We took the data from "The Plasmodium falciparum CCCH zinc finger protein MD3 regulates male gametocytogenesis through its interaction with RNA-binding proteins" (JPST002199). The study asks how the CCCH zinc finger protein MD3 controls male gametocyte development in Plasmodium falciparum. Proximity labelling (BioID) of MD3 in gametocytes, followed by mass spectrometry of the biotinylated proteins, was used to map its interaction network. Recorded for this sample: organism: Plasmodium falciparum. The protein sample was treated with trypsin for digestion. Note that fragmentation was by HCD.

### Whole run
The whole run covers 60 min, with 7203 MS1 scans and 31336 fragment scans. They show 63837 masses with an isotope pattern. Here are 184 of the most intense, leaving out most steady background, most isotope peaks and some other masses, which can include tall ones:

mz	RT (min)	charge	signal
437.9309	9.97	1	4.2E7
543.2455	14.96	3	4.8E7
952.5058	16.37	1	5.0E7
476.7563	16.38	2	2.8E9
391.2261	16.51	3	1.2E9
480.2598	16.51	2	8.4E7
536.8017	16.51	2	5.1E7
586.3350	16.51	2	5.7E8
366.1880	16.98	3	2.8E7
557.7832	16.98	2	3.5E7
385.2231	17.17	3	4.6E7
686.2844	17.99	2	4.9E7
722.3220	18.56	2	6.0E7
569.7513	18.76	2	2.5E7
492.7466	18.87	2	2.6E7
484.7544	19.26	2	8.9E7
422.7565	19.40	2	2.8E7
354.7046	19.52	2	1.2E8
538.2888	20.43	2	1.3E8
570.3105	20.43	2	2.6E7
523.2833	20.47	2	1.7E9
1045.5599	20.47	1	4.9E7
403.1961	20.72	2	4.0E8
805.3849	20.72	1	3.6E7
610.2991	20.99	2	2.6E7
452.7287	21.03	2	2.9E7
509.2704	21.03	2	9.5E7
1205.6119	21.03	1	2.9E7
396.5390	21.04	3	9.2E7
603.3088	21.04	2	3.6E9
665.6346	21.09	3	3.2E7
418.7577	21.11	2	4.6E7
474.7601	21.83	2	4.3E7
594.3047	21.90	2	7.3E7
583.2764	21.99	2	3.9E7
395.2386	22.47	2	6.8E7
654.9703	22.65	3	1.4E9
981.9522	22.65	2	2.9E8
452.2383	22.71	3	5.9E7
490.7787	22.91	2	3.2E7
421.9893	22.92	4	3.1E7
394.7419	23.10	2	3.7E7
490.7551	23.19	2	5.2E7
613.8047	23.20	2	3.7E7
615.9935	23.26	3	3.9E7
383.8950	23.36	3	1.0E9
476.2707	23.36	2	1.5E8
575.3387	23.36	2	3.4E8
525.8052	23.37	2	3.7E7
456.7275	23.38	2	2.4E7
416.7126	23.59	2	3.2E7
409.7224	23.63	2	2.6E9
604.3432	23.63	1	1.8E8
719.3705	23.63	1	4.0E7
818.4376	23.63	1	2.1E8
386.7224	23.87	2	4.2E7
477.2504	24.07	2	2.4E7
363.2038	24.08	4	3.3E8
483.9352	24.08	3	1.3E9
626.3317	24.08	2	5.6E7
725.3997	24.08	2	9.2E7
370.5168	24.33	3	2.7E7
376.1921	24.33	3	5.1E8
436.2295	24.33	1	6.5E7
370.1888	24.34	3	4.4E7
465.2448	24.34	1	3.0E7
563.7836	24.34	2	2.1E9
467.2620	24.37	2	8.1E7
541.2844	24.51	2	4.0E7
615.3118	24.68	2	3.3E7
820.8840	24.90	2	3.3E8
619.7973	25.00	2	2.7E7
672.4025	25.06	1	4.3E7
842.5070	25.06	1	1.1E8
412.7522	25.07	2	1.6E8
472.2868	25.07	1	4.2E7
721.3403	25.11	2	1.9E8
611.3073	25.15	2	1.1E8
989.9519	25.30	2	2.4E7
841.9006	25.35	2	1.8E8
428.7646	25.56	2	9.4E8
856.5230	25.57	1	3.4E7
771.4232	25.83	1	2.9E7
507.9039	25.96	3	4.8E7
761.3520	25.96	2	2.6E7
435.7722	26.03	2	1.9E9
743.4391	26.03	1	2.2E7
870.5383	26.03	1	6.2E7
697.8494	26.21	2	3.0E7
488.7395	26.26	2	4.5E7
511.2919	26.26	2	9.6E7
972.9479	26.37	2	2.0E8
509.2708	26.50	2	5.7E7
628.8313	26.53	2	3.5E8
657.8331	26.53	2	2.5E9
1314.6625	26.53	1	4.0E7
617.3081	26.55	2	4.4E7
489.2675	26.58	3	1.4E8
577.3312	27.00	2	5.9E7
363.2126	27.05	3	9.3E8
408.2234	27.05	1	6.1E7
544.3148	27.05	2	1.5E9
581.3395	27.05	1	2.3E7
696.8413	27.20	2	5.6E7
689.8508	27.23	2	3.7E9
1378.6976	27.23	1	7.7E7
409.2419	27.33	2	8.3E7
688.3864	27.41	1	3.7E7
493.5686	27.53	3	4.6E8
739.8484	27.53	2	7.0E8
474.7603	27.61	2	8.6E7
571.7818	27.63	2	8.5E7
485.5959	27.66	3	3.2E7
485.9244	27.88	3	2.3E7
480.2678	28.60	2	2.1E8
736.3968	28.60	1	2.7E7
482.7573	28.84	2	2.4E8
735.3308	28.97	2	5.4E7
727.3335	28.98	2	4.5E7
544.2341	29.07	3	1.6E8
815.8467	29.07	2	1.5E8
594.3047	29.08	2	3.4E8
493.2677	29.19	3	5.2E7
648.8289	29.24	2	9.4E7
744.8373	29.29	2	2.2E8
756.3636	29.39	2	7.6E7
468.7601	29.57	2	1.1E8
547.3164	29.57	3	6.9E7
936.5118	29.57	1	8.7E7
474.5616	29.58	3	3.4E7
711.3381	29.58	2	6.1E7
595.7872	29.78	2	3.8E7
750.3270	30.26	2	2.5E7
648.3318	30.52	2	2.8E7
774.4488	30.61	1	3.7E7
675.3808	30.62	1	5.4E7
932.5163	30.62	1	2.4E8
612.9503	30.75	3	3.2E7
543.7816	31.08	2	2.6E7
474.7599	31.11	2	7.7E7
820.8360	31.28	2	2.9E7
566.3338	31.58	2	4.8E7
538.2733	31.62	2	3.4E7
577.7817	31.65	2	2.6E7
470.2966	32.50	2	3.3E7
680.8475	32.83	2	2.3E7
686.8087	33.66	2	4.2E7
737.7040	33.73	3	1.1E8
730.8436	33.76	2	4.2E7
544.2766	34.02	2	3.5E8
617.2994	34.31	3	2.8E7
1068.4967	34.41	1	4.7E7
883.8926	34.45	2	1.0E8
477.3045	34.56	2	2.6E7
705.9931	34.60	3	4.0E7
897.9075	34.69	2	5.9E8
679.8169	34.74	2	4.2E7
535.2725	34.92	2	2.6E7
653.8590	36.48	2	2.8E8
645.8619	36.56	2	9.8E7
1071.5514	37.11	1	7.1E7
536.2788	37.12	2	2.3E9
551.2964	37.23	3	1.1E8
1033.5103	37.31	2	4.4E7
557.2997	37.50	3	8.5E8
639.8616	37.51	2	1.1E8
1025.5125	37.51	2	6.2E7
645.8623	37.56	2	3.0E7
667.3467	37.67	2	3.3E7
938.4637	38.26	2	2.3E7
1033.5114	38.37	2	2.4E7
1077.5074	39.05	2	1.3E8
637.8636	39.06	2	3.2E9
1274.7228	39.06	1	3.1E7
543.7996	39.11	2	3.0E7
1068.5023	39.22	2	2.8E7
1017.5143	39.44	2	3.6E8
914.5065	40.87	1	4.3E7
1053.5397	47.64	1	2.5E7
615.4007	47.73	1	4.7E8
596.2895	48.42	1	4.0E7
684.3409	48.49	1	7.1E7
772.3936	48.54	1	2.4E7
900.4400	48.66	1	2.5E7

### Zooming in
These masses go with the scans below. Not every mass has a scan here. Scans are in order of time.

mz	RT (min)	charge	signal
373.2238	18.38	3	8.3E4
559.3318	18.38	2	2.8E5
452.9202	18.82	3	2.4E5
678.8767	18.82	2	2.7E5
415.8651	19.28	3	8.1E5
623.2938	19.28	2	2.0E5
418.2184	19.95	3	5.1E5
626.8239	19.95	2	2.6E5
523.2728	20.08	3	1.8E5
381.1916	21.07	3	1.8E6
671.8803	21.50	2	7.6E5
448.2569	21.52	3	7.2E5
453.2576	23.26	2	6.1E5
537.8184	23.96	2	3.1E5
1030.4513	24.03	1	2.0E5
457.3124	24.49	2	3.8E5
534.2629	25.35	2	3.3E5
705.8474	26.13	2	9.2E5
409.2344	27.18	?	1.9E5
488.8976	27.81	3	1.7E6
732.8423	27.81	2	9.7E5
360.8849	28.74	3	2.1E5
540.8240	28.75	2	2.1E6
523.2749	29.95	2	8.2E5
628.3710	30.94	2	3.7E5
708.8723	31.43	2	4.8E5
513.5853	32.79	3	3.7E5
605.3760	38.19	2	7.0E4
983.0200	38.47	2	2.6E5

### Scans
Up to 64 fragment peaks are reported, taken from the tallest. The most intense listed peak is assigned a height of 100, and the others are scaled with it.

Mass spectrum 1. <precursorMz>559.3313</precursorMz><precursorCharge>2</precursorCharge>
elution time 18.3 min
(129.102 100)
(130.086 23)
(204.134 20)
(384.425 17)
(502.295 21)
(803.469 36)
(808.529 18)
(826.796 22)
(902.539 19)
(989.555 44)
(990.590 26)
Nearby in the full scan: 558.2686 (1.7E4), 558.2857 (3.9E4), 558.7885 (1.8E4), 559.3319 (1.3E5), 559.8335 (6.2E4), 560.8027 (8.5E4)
Hits:
1. KSVTTVQGLGK	0.99
Peak assignments: {"129.102": "y1-H2O", "130.086": "y1-NH3", "204.134": "y2", "502.295": "y5", "803.469": "y8", "902.539": "y9", "989.555": "y10"}

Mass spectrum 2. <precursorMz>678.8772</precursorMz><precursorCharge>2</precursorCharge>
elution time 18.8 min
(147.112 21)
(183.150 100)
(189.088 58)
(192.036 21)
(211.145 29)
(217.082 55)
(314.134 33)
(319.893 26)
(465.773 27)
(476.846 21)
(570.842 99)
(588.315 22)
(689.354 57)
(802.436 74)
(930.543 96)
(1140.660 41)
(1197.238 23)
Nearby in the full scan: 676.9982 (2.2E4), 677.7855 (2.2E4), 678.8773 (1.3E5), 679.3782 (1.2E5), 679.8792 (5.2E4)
Hits:
1. SEPIKLTQQNAK	0.99
Peak assignments: {"147.112": "y1", "183.150": "internal PI-CO", "189.088": "a2", "211.145": "internal PI", "217.082": "b2", "314.134": "b3", "465.773": "y8²⁺", "570.842": "y10²⁺", "588.315": "y5", "689.354": "y6", "802.436": "y7", "930.543": "y8", "1140.660": "y10"}

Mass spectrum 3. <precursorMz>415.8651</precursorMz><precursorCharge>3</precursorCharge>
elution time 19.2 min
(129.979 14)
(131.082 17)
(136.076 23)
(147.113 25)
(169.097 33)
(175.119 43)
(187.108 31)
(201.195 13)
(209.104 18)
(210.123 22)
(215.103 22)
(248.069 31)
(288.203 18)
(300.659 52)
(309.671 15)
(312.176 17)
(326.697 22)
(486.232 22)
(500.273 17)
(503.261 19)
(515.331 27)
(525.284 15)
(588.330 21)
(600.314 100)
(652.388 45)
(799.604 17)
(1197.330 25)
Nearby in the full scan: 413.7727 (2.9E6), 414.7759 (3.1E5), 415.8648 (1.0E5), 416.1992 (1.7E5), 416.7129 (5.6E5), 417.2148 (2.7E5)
Hits:
1. SC(+57.02)SC(+57.02)VHNIIR	0.99
Peak assignments: {"175.119": "y1", "248.069": "b2", "288.203": "y2", "326.697": "y5²⁺", "515.331": "y4", "652.388": "y5"}

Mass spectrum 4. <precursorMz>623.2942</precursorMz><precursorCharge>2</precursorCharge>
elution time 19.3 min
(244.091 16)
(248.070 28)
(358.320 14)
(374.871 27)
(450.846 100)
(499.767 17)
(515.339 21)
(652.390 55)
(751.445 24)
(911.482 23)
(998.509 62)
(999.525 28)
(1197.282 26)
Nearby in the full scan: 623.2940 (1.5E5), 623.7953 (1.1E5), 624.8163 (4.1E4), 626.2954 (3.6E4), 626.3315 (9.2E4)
Same neutral mass as scan 3, at another charge and at about the same time. Recurring here: scan 3's b2, y4 and y5.
Hits:
1. SC(+57.02)SC(+57.02)VHNIIR	0.99
Peak assignments: {"248.070": "b2", "499.767": "y8²⁺", "515.339": "y4", "652.390": "y5", "751.445": "y6", "911.482": "y7", "998.509": "y8"}

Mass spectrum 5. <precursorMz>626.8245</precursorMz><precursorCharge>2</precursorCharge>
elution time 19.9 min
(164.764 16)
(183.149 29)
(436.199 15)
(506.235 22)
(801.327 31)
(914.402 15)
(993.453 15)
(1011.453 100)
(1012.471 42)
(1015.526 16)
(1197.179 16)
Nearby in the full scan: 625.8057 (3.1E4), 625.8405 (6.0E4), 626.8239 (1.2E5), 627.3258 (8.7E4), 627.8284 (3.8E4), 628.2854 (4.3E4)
Hits:
1. IKPLSYDSSDK	0.90
Peak assignments: {"436.199": "y4", "506.235": "y9²⁺", "801.327": "y7", "914.402": "y8", "993.453": "y9-H2O", "1011.453": "y9"}

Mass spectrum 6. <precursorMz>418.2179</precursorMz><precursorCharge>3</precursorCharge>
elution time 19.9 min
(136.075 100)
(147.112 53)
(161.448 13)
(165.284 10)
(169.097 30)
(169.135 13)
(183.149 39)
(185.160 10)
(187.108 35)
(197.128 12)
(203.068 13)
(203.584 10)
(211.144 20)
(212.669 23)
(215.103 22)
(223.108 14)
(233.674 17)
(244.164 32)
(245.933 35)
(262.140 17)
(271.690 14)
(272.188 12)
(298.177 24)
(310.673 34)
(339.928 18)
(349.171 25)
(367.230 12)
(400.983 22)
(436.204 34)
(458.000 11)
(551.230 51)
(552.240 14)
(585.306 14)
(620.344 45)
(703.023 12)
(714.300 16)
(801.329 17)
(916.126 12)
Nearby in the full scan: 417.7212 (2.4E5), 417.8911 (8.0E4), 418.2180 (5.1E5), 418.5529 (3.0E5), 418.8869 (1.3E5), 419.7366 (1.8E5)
Hits:
1. IKPLSYDSSDK	0.99
Peak assignments: {"136.075": "Imm-Y", "147.112": "y1", "262.140": "y2", "298.177": "internal PLS", "349.171": "y3", "436.204": "y4", "551.230": "y5", "714.300": "y6", "801.329": "y7"}

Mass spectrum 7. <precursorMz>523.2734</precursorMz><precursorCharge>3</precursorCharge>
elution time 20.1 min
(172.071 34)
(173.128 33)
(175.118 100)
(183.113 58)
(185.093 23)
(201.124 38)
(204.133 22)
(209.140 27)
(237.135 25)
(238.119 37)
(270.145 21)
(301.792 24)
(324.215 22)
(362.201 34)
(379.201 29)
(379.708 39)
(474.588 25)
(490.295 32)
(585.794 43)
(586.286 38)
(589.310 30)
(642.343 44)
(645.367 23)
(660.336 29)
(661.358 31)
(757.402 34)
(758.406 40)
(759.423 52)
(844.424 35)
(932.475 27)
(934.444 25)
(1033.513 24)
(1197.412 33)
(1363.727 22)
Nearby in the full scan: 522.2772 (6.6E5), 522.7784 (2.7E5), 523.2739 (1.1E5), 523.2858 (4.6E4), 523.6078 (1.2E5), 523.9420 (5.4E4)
Hits:
1. NGILHVEAEDKGTGK	0.99
Peak assignments: {"172.071": "b2", "204.133": "y2", "237.135": "y5-NH3²⁺", "362.201": "y4", "490.295": "y5", "585.794": "y11²⁺", "934.444": "y9", "1033.513": "y10"}

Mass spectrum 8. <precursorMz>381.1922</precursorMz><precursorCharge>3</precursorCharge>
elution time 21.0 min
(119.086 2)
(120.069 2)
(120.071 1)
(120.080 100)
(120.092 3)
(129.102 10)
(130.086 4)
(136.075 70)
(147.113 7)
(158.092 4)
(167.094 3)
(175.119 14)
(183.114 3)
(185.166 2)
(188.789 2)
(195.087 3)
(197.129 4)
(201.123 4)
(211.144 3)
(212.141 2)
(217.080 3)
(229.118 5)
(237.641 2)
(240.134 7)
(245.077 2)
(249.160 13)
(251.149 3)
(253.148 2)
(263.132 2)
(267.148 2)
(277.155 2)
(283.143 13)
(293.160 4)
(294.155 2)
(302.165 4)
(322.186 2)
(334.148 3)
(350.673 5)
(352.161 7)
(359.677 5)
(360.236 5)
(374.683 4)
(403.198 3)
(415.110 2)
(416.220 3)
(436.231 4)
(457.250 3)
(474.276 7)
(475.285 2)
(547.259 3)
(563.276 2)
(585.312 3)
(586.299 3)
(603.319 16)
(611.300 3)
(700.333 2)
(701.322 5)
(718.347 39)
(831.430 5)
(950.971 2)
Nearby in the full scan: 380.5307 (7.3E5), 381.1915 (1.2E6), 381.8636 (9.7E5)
Hits:
1. FYLDENGKR	0.99
Peak assignments: {"120.080": "Imm-F", "136.075": "Imm-Y", "158.092": "y1-NH3", "175.119": "y1", "201.123": "internal LD-CO", "217.080": "internal DE-CO", "229.118": "internal LD", "237.641": "y4²⁺", "245.077": "internal DE", "249.160": "internal YL-CO", "277.155": "internal YL", "283.143": "a2", "293.160": "y5-H2O²⁺", "302.165": "y5²⁺", "350.673": "y6-H2O²⁺", "359.677": "y6²⁺", "360.236": "y3", "416.220": "y7²⁺", "457.250": "y4-NH3", "474.276": "y4", "585.312": "y5-H2O", "586.299": "y5-NH3", "603.319": "y5", "700.333": "y6-H2O", "701.322": "y6-NH3", "718.347": "y6", "831.430": "y7"}

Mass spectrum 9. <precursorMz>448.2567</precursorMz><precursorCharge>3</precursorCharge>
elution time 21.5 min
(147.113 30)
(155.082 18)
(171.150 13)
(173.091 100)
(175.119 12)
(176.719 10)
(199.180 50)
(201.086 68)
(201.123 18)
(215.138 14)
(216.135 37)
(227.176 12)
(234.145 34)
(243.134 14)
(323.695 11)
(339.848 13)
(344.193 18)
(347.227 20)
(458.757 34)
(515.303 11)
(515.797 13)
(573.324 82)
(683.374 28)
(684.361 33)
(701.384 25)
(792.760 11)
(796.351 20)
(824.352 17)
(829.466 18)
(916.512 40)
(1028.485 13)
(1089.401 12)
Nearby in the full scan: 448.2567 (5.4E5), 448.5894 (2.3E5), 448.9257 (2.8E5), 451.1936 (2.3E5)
Hits:
1. AEIISKQPELSK	0.99
Peak assignments: {"147.113": "y1", "173.091": "a2", "199.180": "internal II-CO", "201.086": "b2", "201.123": "internal IS", "215.138": "internal EI-CO", "216.135": "y2-H2O", "227.176": "internal II", "234.145": "y2", "243.134": "internal EI", "344.193": "internal SKQ", "347.227": "y3", "458.757": "y8²⁺", "515.303": "y9²⁺", "573.324": "y5", "683.374": "y6-H2O", "684.361": "y6-NH3", "701.384": "y6", "829.466": "y7", "916.512": "y8"}

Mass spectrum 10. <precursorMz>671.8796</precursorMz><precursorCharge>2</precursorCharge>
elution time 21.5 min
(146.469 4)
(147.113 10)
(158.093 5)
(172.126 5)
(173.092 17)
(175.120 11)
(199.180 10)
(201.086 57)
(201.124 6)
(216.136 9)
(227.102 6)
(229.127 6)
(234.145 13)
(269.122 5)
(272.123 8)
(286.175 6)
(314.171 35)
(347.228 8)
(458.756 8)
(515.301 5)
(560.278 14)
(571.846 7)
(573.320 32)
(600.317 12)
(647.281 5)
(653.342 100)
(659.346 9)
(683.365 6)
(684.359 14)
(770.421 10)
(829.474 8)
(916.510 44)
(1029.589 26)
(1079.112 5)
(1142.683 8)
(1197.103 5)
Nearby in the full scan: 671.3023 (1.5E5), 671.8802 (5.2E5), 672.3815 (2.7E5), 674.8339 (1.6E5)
Same neutral mass as scan 9, at another charge and at about the same time. Shared peaks include that scan's y1, y2, y3, y5, y7, y8, y8²⁺ and y9²⁺.
Hits:
1. AEIISKQPELSK	0.99
Peak assignments: {"147.113": "y1", "173.092": "a2", "201.086": "b2", "201.124": "internal IS", "216.136": "y2-H2O", "227.102": "internal PE", "234.145": "y2", "286.175": "a3", "314.171": "b3", "347.228": "y3", "458.756": "y8²⁺", "515.301": "y9²⁺", "571.846": "y10²⁺", "573.320": "y5", "683.365": "y6-H2O", "684.359": "y6-NH3", "829.474": "y7", "916.510": "y8", "1029.589": "y9", "1142.683": "y10"}

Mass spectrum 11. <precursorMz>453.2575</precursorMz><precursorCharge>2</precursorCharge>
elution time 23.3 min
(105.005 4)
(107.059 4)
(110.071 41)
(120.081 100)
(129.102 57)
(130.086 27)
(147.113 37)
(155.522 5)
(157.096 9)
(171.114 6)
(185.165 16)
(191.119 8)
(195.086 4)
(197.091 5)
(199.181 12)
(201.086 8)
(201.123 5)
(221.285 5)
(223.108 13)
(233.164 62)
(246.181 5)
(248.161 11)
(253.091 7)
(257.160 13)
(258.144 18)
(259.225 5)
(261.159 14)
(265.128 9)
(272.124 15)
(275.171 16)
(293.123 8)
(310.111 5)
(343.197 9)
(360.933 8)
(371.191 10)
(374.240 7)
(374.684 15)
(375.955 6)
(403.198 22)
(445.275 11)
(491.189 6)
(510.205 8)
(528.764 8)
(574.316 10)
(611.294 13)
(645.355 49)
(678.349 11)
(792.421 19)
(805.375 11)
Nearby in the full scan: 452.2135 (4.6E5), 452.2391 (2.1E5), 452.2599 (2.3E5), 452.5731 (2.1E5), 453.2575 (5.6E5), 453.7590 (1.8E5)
Hits:
1. LFAEAVQK	0.99
Peak assignments: {"120.081": "Imm-F", "129.102": "y1-H2O", "130.086": "y1-NH3", "147.113": "y1", "171.114": "internal AV", "201.086": "internal AE", "233.164": "a2", "257.160": "y2-H2O", "258.144": "y2-NH3", "261.159": "b2", "272.124": "internal AEA", "275.171": "y2", "371.191": "internal AEAV", "374.240": "y3", "445.275": "y4", "574.316": "y5", "645.355": "y6", "792.421": "y7"}

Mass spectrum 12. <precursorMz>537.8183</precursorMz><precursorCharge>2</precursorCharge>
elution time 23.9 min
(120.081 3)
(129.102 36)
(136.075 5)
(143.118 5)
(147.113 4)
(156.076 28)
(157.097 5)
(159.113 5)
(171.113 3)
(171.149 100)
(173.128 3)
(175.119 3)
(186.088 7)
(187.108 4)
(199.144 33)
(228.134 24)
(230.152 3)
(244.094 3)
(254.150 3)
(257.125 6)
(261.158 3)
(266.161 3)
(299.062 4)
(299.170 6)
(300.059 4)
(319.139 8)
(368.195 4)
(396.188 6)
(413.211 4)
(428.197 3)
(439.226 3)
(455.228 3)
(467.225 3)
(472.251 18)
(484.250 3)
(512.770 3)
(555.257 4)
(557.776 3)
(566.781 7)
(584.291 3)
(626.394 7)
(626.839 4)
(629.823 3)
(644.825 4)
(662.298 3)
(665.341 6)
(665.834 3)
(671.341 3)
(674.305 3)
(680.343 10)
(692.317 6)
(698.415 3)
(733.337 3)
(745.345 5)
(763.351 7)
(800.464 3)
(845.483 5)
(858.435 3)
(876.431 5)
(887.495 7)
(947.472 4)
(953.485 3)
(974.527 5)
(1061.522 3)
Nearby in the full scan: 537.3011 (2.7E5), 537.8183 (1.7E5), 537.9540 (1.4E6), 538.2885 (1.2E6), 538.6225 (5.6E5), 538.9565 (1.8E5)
Hits:
1. TKFLLPNNK	0.60
2. something unlisted	0.40
Peak assignments: {"120.081": "Imm-F", "129.102": "y1-H2O", "147.113": "y1", "230.152": "b2", "261.158": "y2", "455.228": "y4-NH3", "472.251": "y4", "698.415": "y6", "845.483": "y7"}

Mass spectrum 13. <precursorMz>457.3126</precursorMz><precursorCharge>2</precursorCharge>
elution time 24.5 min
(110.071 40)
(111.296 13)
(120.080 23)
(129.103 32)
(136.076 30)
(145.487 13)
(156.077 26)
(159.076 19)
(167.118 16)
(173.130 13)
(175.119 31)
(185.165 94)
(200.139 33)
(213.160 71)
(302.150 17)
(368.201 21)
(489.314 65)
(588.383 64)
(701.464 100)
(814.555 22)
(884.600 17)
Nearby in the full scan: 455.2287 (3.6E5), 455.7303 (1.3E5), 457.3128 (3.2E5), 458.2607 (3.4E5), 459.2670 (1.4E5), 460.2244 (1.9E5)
Hits:
1. VLLVSVKR	0.99
Peak assignments: {"175.119": "y1", "185.165": "a2", "213.160": "b2", "489.314": "y4", "588.383": "y5", "701.464": "y6", "814.555": "y7"}

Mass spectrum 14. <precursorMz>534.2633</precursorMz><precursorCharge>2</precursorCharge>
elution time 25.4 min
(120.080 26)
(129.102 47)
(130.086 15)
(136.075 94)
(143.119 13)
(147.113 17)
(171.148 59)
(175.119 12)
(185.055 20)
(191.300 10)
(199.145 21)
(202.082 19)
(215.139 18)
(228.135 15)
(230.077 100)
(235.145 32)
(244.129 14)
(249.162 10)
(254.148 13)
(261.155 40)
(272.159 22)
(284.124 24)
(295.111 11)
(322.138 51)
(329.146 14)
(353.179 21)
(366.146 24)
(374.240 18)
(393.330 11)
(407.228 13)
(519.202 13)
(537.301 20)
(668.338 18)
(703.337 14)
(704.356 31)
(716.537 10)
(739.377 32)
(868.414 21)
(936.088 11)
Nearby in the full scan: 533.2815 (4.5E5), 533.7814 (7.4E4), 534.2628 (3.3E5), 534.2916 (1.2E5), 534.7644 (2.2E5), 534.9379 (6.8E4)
Hits:
1. DNVAMYINK	0.99
Peak assignments: {"129.102": "y1-H2O", "130.086": "y1-NH3", "136.075": "Imm-Y", "147.113": "y1", "202.082": "a2", "228.135": "internal IN", "230.077": "b2", "244.129": "y2-NH3", "261.155": "y2", "295.111": "internal MY", "329.146": "b3", "366.146": "internal AMY", "374.240": "y3", "537.301": "y4", "668.338": "y5", "739.377": "y6"}

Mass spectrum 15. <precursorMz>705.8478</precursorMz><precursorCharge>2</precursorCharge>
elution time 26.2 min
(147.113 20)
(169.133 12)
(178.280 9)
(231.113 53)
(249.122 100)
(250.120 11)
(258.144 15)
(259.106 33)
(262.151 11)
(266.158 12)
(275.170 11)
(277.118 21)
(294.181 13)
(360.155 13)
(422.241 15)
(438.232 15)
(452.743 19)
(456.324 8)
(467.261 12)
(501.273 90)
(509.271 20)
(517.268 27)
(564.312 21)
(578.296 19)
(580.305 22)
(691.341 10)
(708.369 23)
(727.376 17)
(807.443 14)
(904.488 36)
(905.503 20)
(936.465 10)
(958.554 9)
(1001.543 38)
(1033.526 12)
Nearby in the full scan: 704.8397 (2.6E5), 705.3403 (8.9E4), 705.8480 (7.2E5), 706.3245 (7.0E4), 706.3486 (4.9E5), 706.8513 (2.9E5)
Hits:
1. EFSPELQASFQK	0.99
Peak assignments: {"147.113": "y1", "249.122": "a2", "258.144": "y2-NH3", "259.106": "b2-H2O", "275.170": "y2", "277.118": "b2", "422.241": "y3", "509.271": "y4", "580.305": "y5", "691.341": "y6-NH3", "708.369": "y6"}

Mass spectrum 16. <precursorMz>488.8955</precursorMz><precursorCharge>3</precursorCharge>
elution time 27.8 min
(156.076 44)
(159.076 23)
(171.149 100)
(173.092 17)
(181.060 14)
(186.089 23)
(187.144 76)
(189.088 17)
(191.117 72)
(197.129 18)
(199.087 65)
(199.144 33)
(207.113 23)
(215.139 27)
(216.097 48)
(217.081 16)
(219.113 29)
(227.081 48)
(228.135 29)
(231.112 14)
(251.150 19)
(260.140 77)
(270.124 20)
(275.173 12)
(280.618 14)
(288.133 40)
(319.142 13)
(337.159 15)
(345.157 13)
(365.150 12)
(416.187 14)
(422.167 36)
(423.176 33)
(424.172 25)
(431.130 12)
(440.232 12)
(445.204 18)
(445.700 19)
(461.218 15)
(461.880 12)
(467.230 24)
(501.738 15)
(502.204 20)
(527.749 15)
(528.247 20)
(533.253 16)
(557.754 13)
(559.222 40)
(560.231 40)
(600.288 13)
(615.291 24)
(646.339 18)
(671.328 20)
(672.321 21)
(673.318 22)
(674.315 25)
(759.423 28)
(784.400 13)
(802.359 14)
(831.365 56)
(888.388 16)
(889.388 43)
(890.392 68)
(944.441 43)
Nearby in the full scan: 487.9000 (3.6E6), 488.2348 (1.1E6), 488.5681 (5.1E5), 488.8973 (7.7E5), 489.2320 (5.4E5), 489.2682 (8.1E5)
Hits:
1. GTFSQLSELHCDK	0.85
2. something unlisted	0.15
Peak assignments: {"159.076": "b2", "288.133": "b3-H2O", "365.150": "y3", "416.187": "y7²⁺", "502.204": "y4", "527.749": "y9-H2O²⁺", "528.247": "y9-NH3²⁺", "615.291": "y5", "831.365": "y7", "944.441": "y8"}

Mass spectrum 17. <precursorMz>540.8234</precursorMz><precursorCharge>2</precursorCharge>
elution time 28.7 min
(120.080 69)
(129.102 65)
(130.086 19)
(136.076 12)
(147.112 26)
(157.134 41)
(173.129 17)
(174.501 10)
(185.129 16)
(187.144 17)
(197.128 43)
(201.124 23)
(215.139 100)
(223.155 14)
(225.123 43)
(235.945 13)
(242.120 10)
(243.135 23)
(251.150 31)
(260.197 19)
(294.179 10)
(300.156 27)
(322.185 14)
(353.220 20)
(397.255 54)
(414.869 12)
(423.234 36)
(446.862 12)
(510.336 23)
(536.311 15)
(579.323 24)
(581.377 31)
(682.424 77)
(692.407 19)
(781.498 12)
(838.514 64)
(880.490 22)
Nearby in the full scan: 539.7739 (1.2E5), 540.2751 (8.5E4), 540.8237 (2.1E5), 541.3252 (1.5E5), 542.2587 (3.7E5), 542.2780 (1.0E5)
Hits:
1. ELGVTAIHIK	0.99
Peak assignments: {"129.102": "y1-H2O", "130.086": "y1-NH3", "147.112": "y1", "157.134": "internal AI-CO", "173.129": "internal VT-CO", "185.129": "internal AI", "201.124": "internal VT", "215.139": "a2", "223.155": "internal IH-CO", "225.123": "b2-H2O", "243.135": "b2", "251.150": "internal IH", "260.197": "y2", "300.156": "b3", "322.185": "internal AIH", "397.255": "y3", "423.234": "internal TAIH", "510.336": "y4", "581.377": "y5", "682.424": "y6", "781.498": "y7", "838.514": "y8"}

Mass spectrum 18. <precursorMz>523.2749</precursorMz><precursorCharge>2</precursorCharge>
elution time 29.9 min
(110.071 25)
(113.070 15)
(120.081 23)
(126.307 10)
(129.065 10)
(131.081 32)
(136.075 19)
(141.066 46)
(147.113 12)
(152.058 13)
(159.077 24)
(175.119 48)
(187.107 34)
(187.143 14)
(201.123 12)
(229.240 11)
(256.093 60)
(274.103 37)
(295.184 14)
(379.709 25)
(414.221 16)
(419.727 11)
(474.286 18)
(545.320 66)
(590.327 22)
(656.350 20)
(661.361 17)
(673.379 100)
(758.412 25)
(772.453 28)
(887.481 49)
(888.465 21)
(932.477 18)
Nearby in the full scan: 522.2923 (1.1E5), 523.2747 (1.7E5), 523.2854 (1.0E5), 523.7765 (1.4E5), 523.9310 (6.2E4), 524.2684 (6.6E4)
Hits:
1. GTDVQAWIR	0.99
Peak assignments: {"131.081": "a2", "141.066": "b2-H2O", "159.077": "b2", "175.119": "y1", "256.093": "b3-H2O", "274.103": "b3", "474.286": "y3", "545.320": "y4", "656.350": "y5-NH3", "673.379": "y5", "772.453": "y6", "887.481": "y7"}

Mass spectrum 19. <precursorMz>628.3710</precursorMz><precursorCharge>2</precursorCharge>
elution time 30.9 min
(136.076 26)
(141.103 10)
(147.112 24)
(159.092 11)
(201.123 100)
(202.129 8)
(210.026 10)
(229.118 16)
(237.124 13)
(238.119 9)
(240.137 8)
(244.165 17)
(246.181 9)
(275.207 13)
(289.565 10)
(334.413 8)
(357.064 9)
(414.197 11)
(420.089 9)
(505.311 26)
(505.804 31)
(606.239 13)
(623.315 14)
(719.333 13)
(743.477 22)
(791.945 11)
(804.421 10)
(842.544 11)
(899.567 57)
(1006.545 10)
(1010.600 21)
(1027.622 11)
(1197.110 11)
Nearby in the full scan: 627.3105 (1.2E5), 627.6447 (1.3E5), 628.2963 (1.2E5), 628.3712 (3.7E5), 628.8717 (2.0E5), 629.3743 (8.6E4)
Hits:
1. DLQGVQNLLKK	0.99
Peak assignments: {"147.112": "y1", "201.123": "a2", "202.129": "a2 M+1", "229.118": "b2", "275.207": "y2", "414.197": "b4", "505.804": "y9-NH3²⁺", "623.315": "b6-H2O", "743.477": "y6", "842.544": "y7", "899.567": "y8", "1010.600": "y9-NH3", "1027.622": "y9"}

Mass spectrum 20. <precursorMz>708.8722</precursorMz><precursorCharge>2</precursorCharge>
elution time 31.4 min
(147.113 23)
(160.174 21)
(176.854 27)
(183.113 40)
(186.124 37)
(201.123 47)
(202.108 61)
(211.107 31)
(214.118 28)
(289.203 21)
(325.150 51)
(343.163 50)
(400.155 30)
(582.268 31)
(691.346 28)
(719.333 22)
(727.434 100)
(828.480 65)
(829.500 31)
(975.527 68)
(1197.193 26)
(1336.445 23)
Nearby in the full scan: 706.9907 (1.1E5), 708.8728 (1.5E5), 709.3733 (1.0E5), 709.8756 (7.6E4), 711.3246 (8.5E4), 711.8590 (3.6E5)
Hits:
1. EVNVM(+15.99)TPEQILK	0.90
Peak assignments: {"147.113": "y1", "186.124": "internal VN-CO", "201.123": "a2", "211.107": "b2-H2O", "214.118": "internal VN", "325.150": "b3-H2O", "343.163": "b3", "727.434": "y6", "828.480": "y7", "975.527": "y8"}

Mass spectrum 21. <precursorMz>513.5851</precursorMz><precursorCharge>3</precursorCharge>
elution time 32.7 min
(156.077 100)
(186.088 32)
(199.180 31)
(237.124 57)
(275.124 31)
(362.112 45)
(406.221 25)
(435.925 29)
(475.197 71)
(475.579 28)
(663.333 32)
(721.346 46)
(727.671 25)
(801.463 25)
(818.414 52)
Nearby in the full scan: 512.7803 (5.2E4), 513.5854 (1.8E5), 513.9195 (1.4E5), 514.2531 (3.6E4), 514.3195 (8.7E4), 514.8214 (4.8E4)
Hits:
1. C(+57.02)SNLFVPDTVIHH	0.90
Peak assignments: {"156.077": "y1", "275.124": "y2-H2O", "362.112": "b3", "406.221": "y3", "475.197": "b4", "818.414": "y7"}

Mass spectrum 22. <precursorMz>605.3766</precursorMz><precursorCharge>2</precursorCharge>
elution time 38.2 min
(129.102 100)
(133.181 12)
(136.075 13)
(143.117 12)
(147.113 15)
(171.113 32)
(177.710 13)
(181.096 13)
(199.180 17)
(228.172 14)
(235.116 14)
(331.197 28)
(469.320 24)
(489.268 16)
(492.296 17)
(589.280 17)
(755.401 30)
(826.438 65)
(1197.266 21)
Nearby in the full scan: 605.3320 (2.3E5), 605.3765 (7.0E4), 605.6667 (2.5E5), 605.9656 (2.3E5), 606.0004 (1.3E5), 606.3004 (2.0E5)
Hits: none found

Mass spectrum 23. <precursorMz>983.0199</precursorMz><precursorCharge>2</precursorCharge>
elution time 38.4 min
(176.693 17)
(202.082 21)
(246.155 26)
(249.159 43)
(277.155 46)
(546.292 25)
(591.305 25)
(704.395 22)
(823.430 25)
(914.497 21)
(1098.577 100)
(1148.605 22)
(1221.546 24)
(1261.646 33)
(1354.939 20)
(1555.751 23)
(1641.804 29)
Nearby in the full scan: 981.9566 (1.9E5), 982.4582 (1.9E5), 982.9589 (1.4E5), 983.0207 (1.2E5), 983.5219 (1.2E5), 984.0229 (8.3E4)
Hits:
1. LYLSNLYPSPSINNIEK	0.90
Peak assignments: {"202.082": "internal SN", "249.159": "a2", "277.155": "b2", "591.305": "b5", "704.395": "b6", "914.497": "y8", "1098.577": "y10", "1148.605": "b10", "1261.646": "y11"}

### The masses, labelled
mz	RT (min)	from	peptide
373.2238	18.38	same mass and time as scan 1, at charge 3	KSVTTVQGLGK
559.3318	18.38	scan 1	KSVTTVQGLGK
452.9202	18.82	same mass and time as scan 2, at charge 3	SEPIKLTQQNAK
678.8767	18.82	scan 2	SEPIKLTQQNAK
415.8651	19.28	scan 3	SC(+57.02)SC(+57.02)VHNIIR
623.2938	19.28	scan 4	SC(+57.02)SC(+57.02)VHNIIR
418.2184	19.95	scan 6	IKPLSYDSSDK
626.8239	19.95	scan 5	IKPLSYDSSDK
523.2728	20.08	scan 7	NGILHVEAEDKGTGK
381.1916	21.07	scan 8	FYLDENGKR
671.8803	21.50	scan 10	AEIISKQPELSK
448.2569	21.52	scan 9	AEIISKQPELSK
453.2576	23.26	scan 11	LFAEAVQK
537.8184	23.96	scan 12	TKFLLPNNK (uncertain)
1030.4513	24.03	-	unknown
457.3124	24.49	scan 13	VLLVSVKR
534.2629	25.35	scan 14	DNVAMYINK
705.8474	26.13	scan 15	EFSPELQASFQK
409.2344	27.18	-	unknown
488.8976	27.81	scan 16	GTFSQLSELHCDK
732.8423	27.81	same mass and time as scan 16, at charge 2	GTFSQLSELHCDK
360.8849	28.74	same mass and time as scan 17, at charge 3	ELGVTAIHIK
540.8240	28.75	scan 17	ELGVTAIHIK
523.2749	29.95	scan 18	GTDVQAWIR
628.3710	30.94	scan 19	DLQGVQNLLKK
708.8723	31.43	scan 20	EVNVM(+15.99)TPEQILK
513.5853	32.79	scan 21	C(+57.02)SNLFVPDTVIHH
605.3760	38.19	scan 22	unknown
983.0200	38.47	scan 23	LYLSNLYPSPSINNIEK